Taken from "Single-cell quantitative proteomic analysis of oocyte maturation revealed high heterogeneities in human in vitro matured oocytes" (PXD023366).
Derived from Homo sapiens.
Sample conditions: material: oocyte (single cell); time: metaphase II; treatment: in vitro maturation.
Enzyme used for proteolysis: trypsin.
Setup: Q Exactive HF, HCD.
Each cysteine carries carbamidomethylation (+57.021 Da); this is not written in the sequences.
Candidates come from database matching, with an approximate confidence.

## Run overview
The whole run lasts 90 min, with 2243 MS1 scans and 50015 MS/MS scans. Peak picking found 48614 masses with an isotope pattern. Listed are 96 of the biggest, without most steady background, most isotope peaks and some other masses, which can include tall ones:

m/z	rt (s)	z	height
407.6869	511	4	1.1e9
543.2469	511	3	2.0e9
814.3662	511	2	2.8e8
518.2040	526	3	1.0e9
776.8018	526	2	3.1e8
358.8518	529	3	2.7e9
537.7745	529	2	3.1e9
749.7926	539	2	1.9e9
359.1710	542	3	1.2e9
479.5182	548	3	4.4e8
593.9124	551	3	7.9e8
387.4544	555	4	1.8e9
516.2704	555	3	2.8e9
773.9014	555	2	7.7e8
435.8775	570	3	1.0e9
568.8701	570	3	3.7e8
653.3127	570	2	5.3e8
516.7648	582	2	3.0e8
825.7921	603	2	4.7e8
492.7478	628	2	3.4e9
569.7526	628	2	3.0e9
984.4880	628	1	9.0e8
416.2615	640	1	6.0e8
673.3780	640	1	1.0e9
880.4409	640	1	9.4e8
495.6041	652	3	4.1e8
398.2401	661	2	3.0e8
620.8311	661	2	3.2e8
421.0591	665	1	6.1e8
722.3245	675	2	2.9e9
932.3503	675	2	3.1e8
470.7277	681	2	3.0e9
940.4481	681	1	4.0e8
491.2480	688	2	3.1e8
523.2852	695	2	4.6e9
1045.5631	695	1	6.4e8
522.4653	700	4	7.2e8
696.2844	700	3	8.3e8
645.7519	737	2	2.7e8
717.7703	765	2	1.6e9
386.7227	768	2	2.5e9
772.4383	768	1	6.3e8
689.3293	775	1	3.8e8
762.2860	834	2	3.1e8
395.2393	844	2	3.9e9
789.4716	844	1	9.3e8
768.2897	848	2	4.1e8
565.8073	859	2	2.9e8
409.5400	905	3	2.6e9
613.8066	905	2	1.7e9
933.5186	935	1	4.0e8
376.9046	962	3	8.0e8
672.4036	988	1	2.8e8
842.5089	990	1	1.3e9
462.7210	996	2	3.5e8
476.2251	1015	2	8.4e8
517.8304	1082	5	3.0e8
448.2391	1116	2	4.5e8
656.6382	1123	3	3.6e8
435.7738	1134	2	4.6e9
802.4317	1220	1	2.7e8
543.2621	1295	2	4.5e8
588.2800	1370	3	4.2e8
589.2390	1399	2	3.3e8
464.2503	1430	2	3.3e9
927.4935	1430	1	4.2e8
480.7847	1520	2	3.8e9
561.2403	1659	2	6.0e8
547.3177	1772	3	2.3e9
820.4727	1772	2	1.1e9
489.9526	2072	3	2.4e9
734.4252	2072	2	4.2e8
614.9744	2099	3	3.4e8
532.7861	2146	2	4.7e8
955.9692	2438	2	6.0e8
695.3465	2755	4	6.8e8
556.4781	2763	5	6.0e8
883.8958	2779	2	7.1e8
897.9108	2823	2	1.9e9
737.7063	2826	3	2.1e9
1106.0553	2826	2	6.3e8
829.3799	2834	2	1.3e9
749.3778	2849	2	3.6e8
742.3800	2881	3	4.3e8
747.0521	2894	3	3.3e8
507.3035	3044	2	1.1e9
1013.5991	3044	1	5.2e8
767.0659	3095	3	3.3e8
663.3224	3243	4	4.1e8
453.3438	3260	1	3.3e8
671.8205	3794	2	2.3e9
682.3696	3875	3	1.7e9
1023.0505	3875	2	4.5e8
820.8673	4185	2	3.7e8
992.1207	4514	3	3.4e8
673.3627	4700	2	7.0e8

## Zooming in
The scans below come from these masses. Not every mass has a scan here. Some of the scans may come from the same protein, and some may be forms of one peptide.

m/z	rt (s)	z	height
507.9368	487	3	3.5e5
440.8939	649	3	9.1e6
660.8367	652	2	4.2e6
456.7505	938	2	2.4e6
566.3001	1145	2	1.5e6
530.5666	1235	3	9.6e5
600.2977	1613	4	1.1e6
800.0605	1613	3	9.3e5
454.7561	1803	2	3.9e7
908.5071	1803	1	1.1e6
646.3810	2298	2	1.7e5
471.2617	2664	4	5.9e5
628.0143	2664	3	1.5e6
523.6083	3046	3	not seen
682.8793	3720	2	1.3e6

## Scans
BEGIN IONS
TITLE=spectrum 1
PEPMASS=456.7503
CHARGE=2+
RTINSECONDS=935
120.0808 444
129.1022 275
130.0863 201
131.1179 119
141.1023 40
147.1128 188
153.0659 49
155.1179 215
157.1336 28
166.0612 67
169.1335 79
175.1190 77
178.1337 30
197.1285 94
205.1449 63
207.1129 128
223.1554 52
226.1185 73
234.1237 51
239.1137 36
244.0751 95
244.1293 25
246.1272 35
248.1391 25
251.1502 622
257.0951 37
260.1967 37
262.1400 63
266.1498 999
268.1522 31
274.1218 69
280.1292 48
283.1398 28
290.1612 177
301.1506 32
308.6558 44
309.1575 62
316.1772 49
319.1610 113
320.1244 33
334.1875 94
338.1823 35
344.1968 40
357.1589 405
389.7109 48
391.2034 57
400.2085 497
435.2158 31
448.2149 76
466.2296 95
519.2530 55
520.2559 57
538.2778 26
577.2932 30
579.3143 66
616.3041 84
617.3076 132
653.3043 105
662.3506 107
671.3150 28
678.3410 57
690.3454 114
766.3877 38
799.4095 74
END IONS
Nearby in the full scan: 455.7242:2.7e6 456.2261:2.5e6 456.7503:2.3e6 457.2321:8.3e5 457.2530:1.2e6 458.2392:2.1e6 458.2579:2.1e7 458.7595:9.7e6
Matched peaks:
y1: 147.1128
y2: 260.1967
y5: 662.3506
b2: 251.1502
b5: 653.3043
b6: 766.3877
y1-H2O: 129.1022
y1-NH3: 130.0863
b3-H2O: 334.1875
a2: 223.1554
Peptide matches:
- HLTDWIK, probability 70%
- LHTDWIK, probability 10%
- anything else, probability 20%
The peaks leave doubt about the order of one residue pair.
From: Unconventional myosin-VIIa (MYO7A, Q13402), if the peptide is right

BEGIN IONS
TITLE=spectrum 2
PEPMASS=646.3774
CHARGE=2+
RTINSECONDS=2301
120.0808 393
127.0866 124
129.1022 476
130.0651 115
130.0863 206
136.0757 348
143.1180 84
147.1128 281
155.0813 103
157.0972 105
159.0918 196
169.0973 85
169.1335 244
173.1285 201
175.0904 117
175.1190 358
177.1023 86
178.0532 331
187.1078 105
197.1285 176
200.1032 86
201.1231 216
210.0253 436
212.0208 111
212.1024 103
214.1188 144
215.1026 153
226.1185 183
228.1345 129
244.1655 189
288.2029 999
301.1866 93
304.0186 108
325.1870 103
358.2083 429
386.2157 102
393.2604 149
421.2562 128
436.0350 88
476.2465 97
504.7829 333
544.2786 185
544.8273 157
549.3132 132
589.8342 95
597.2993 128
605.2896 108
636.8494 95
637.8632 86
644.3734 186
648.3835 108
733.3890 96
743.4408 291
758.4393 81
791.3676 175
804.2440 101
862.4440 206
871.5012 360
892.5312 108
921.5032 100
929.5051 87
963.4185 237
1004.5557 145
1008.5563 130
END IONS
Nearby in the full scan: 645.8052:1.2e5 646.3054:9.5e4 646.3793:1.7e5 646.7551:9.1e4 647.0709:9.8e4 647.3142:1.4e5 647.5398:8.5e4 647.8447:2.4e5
Matched peaks:
y1: 175.1190
y2: 288.2029
y5: 644.3734
y6: 743.4408
y7: 871.5012
y8: 1008.5563
y8++: 504.7829
y10++: 589.8342
b4: 421.2562
b5: 549.3132
b6: 648.3835
b9: 1004.5557
a2: 143.1180
a4: 393.2604
prec-NH3++: 637.8632
Peptide matches:
- LGLHQVLQDLR, probability 99%
From: Protein diaphanous homolog 1 (DIAPH1, O60610)

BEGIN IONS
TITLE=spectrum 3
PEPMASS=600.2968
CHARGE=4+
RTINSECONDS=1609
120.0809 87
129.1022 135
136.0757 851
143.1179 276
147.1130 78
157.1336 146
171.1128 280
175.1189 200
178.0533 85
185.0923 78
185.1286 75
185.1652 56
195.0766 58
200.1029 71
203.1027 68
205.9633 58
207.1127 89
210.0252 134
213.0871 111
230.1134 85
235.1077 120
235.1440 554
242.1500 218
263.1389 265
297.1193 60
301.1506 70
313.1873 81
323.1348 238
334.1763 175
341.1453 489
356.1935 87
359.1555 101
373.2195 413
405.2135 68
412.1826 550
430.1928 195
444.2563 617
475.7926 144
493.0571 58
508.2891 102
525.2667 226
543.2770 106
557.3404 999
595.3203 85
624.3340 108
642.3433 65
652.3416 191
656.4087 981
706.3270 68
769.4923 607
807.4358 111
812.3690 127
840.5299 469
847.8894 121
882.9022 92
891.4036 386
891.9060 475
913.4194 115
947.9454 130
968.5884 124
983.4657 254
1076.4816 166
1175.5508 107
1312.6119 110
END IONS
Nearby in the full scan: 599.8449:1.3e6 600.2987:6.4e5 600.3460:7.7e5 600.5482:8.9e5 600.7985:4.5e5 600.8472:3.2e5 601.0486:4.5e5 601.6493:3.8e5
Matched peaks:
y1: 175.1189
y4: 508.2891
y5: 595.3203
y6: 652.3416
y7: 812.3690
y8: 913.4194
y9: 1076.4816
y10: 1175.5508
y11: 1312.6119
y15++: 847.8894
y16++: 891.4036
y17++: 947.9454
y18++: 983.4657
b2: 263.1389
b3: 334.1763
a2: 235.1440
internal AVA: 242.1500
internal YAVA: 405.2135
imm(Y): 136.0757
y16++ isotope: 891.9060
Peptide matches:
- VYAVAISGSTHHVYTCGSGYIR, probability 99%
From: Transducin-like enhancer protein 7 (TLE7, A0A1W2PR48)
Likely co-fragmented peptide: ETQALVLAPTR, charge 2, m/z 599.85; its peaks: b3 359.1555, y3 373.2195, b4 430.1928, y4 444.2563, b5 543.2770, y5 557.3404, b6 642.3433, y6 656.4087, y7 769.4923, y8 840.5299, y9 968.5884

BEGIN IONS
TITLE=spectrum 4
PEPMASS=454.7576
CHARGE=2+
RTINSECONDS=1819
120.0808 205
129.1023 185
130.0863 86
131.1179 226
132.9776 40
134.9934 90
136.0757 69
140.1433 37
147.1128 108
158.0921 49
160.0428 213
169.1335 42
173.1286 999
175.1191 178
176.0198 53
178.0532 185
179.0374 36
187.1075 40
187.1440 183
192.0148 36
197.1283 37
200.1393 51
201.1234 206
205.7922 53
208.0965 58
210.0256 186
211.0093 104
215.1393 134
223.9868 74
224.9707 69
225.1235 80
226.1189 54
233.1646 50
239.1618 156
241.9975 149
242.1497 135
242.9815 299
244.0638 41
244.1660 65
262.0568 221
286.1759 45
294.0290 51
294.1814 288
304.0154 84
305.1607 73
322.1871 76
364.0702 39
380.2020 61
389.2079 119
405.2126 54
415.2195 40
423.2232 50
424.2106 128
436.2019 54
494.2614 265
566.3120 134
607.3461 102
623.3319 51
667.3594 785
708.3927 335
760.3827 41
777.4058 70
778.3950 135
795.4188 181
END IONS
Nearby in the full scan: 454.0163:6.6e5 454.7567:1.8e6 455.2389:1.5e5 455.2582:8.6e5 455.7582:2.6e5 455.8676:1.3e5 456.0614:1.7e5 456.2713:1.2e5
Matched peaks:
y1: 147.1128
y2: 294.1814
y3: 423.2232
y4: 494.2614
y5: 607.3461
y6: 708.3927
b2: 201.1234
y1-H2O: 129.1023
y1-NH3: 130.0863
y3-H2O: 405.2126
a2: 173.1286
internal TIA: 286.1759
internal TIAE: 415.2195
imm(F): 120.0808
Peptide matches:
- SLTIAEFK, probability 95%
From: Tubulin-folding cofactor B (TBCB, Q99426)

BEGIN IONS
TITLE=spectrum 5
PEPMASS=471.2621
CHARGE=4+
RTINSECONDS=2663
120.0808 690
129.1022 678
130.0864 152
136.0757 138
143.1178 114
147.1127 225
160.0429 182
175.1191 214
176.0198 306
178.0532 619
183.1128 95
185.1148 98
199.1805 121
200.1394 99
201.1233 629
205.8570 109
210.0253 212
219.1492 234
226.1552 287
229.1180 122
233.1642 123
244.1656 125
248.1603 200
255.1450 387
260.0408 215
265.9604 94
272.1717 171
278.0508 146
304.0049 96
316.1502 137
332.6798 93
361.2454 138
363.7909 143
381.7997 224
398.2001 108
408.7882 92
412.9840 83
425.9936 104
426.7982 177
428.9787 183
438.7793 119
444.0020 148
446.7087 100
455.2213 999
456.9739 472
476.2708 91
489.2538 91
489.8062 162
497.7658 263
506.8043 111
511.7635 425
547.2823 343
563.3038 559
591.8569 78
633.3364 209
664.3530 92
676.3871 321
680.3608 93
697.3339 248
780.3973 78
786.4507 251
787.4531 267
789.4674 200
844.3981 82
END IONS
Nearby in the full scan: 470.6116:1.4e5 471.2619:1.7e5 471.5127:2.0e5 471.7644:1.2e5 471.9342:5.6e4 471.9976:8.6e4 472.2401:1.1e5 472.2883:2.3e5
Matched peaks:
y1: 147.1127
y2: 248.1603
y3: 361.2454
y4: 476.2708
y5: 563.3038
y6: 676.3871
y7: 789.4674
b7: 664.3530
b7++: 332.6798
b8++: 398.2001
b9++: 455.2213
b10++: 511.7635
b11++: 547.2823
y1-H2O: 129.1022
y1-NH3: 130.0864
b6-H2O++: 255.1450
b9-NH3++: 446.7087
a3: 272.1717
internal LSD: 316.1502
Peptide matches:
- KNGGLGHMNIALLSDLTK, probability 99%
From: Thioredoxin-dependent peroxide reductase, mitochondrial (PRDX3, P30048)

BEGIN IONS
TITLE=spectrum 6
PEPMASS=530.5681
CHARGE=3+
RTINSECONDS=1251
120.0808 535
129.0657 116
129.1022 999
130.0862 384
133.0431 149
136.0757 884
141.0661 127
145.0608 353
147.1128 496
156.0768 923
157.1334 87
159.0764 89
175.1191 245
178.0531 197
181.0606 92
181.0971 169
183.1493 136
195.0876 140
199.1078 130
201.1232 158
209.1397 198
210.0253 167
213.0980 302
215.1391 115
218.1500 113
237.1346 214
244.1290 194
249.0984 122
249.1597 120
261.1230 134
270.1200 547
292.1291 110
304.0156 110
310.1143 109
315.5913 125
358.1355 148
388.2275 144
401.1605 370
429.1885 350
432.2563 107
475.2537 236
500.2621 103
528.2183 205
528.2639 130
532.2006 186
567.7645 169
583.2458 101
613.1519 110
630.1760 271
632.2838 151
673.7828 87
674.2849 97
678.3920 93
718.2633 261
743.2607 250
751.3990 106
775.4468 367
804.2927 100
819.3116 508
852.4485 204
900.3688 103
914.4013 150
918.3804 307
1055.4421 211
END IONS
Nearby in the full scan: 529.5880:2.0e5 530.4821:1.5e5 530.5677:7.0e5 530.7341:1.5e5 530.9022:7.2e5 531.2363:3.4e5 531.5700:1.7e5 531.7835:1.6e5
Matched peaks:
y1: 156.0768
y2: 213.0980
y3: 270.1200
y4: 401.1605
y5: 532.2006
y7: 718.2633
y8: 819.3116
y9: 918.3804
y10: 1055.4421
y10++: 528.2183
y12++: 673.7828
b2: 145.0608
b3: 244.1290
y2-H2O: 195.0876
y9-H2O: 900.3688
y11-H2O++: 583.2458
internal YQH: 429.1885
imm(Y): 136.0757
y12++ isotope: 674.2849
Peptide matches:
- SGVYQHVTGEMMGGH, probability 99%
From: Cathepsin B (CTSB, P07858)

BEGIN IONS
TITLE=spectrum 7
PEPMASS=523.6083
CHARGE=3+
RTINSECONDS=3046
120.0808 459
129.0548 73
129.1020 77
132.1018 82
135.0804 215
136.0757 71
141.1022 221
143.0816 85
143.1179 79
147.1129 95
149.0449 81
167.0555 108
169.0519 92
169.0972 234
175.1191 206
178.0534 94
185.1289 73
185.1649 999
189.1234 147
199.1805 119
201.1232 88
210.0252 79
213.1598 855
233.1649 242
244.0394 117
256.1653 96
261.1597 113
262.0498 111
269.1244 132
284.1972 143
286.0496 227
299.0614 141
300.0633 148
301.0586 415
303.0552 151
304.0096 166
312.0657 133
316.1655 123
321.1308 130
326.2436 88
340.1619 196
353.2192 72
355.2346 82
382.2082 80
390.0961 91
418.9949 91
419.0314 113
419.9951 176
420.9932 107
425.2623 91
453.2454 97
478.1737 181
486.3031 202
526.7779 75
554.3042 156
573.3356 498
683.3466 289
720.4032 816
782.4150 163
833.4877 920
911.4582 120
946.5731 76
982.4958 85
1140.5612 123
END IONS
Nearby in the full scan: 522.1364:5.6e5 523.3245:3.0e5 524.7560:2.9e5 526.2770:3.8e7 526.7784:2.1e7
Matched peaks:
y1: 175.1191
y3: 425.2623
y4: 554.3042
y5: 683.3466
y6: 782.4150
y7: 911.4582
y8: 982.4958
y10: 1140.5612
b2: 169.0972
b3: 316.1655
a2: 141.1022
imm(F): 120.0808
Peptide matches:
- PAFLSAAEVEEHLR, probability 99%
From: Ketimine reductase mu-crystallin (CRYM, Q14894)

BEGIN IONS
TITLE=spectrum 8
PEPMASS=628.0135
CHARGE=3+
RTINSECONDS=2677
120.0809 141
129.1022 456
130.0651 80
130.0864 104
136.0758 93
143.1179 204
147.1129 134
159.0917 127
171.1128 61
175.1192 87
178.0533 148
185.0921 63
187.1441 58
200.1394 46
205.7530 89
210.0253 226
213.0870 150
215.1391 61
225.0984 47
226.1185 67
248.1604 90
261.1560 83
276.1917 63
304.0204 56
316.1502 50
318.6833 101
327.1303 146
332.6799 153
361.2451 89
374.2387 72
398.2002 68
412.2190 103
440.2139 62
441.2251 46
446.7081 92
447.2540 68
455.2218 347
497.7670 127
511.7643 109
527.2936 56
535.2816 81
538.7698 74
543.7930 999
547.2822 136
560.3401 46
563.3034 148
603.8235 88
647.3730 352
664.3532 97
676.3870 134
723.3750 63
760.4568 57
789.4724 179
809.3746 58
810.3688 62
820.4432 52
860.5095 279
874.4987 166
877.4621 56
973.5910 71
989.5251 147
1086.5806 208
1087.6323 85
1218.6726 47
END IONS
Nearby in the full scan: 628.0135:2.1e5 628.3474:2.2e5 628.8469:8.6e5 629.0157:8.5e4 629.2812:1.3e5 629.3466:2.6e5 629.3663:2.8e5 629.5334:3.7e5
The same neutral mass as scan 5, at another charge and at about the same time. Recurring here: that scan's b10++, b11++, y1, y2, y3, y5, y6 and y7.
Matched peaks:
y1: 147.1129
y2: 248.1604
y3: 361.2451
y5: 563.3034
y6: 676.3870
y7: 789.4724
y8: 860.5095
y9: 973.5910
y10: 1087.6323
y11: 1218.6726
y16++: 820.4432
y17++: 877.4621
b6: 527.2936
b7: 664.3532
b7++: 332.6799
b8++: 398.2002
b9++: 455.2218
b10++: 511.7643
b11++: 547.2822
b12++: 603.8235
y1-H2O: 129.1022
y1-NH3: 130.0864
b2-NH3: 226.1185
b9-NH3++: 446.7081
b11-NH3++: 538.7698
internal LSD: 316.1502
Peptide matches:
- KNGGLGHMNIALLSDLTK, probability 99%
From: Thioredoxin-dependent peroxide reductase, mitochondrial (PRDX3, P30048)
Likely co-fragmented peptide: GLPDNISSVLNK, charge 2, m/z 628.85; its peaks: b2 171.1128, y2 261.1560, y3 374.2387, y5 560.3401, y6 647.3730, y7 760.4568, y8 874.4987, y9 989.5251, y10 1086.5806

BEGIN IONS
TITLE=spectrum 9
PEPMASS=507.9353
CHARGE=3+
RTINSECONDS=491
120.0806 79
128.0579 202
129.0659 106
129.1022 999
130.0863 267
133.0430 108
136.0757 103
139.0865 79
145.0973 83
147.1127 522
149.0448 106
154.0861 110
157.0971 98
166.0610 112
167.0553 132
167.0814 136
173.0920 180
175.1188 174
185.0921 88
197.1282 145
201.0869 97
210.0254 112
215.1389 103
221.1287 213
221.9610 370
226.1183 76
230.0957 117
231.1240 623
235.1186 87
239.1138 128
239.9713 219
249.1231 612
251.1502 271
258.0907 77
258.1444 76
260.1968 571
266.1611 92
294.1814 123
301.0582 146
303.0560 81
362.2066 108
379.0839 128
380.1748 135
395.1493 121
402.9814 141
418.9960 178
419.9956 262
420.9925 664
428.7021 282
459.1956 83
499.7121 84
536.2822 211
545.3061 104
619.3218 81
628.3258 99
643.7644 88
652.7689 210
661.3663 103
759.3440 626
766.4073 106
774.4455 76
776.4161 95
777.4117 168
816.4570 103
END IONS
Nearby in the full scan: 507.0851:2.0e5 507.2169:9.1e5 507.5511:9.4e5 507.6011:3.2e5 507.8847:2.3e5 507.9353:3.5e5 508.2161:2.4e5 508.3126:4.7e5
Matched peaks:
y1: 147.1127
y7: 766.4073
y10++: 536.2822
y12++: 628.3258
b2: 266.1611
y1-H2O: 129.1022
y1-NH3: 130.0863
y12-H2O++: 619.3218
imm(F): 120.0806
Peptide matches:
- KHPSPAHTLFSGNK as its M+1 isotope, probability 35%
- anything else, probability 65%
From: Protein N-terminal asparagine amidohydrolase (NTAN1, Q96AB6), if the peptide is right

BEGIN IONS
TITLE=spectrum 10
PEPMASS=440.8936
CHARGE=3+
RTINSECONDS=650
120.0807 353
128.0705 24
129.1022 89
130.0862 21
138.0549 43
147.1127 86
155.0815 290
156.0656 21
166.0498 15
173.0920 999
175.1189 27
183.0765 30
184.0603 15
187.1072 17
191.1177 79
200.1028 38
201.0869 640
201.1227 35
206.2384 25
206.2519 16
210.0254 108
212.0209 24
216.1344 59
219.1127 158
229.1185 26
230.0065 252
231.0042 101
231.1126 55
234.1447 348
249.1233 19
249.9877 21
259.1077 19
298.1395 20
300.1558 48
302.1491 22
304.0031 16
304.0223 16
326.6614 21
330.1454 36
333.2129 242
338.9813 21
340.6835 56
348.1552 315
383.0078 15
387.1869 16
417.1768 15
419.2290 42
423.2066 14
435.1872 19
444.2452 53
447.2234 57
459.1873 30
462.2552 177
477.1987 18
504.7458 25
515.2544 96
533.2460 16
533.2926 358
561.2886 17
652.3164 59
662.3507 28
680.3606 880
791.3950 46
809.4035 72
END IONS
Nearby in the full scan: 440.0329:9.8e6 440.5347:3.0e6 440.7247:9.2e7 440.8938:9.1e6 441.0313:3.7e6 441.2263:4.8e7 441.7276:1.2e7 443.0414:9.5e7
Matched peaks:
y1: 175.1189
y4: 515.2544
y5: 652.3164
y5++: 326.6614
y8++: 504.7458
y9++: 561.2886
b2: 200.1028
y4-H2O++: 249.1233
b2-NH3: 183.0765
Peptide matches:
- AQLDLQHPQDR, probability 90%
From: Transducin-like enhancer protein 7 (TLE7, A0A1W2PR48)

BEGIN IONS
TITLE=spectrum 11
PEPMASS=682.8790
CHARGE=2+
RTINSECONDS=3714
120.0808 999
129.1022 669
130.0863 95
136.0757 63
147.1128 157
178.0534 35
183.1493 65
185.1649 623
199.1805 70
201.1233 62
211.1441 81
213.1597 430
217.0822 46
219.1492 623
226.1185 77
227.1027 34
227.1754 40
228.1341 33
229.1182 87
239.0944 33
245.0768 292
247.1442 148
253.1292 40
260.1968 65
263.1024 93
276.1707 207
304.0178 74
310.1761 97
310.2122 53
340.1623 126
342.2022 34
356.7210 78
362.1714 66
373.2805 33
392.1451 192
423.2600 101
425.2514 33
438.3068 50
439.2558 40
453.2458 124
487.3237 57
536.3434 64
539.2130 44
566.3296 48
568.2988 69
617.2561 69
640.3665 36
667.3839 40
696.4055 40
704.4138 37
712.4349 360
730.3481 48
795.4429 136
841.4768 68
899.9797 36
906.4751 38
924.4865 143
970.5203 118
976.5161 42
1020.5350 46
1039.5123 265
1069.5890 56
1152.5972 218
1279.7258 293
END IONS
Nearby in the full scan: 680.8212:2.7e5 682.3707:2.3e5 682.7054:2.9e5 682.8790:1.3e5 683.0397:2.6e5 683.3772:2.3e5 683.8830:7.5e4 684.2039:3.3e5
Matched peaks: none
Peptide matches: no confident match
Seems to contain ions of: VFDEFKPLVEEPQNLIK, charge 3, m/z 682.37; its peaks: y1 147.1128, b2 247.1442, y2 260.1968, b3 362.1714, y3 373.2805, y4 487.3237, y6 712.4349, y7 841.4768, y8 970.5203, b8 976.5161, y9 1069.5890, y11 1279.7258

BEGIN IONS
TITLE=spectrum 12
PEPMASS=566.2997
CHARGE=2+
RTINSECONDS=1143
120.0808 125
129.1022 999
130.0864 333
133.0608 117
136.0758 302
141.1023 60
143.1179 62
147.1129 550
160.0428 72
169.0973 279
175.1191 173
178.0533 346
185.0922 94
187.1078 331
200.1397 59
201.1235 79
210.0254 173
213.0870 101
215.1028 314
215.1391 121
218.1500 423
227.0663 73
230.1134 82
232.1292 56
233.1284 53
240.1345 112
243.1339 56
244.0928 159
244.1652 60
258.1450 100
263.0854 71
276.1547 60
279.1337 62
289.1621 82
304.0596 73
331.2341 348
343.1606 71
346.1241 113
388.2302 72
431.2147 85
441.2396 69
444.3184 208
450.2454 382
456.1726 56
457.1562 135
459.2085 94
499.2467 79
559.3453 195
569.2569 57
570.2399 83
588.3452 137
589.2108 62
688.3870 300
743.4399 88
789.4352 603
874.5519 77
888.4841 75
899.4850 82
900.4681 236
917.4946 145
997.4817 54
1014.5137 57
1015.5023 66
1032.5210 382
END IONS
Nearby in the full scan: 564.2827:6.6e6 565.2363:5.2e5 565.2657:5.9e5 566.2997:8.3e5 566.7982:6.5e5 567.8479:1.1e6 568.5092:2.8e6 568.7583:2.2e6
Matched peaks:
y1: 147.1129
y2: 218.1500
y3: 331.2341
y4: 444.3184
y5: 559.3453
y6: 688.3870
y7: 789.4352
y8: 917.4946
y9: 1032.5210
b2: 215.1028
b3: 343.1606
y1-H2O: 129.1022
y1-NH3: 130.0864
y2-H2O: 200.1397
y2-NH3: 201.1235
y8-H2O: 899.4850
y8-NH3: 900.4681
y8-H2O++: 450.2454
y9-H2O: 1014.5137
y9-NH3: 1015.5023
a2: 187.1078
internal QT: 230.1134
internal DQ: 244.0928
internal TED: 346.1241
internal TEDI: 459.2085
Peptide matches:
- VDQTEDILAK, probability 99%
From: Hydroxyacyl-coenzyme A dehydrogenase, mitochondrial (HADH, Q16836)

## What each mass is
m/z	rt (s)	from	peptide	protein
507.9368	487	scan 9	KHPSPAHTLFSGNK as its M+1 isotope (only a guess)	NTAN1, if the peptide is right
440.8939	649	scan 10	AQLDLQHPQDR	TLE7
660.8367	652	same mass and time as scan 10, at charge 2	AQLDLQHPQDR	TLE7
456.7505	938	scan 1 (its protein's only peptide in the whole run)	HLTDWIK (uncertain)	MYO7A, if the peptide is right (rests on one peptide)
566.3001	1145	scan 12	VDQTEDILAK	HADH
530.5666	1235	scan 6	SGVYQHVTGEMMGGH	CTSB
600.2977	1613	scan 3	VYAVAISGSTHHVYTCGSGYIR	TLE7
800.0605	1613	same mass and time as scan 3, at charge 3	VYAVAISGSTHHVYTCGSGYIR	TLE7
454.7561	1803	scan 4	SLTIAEFK	TBCB
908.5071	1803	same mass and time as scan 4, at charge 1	SLTIAEFK	TBCB
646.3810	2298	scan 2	LGLHQVLQDLR	DIAPH1
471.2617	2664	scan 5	KNGGLGHMNIALLSDLTK	PRDX3
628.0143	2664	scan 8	KNGGLGHMNIALLSDLTK	PRDX3
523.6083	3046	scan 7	PAFLSAAEVEEHLR	CRYM
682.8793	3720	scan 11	not assigned	-

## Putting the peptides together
- Scans 3 and 10: 2 peptides of Transducin-like enhancer protein 7 (TLE7, A0A1W2PR48). These scans cover residues 161-182 and 198-208 of its 441 residues.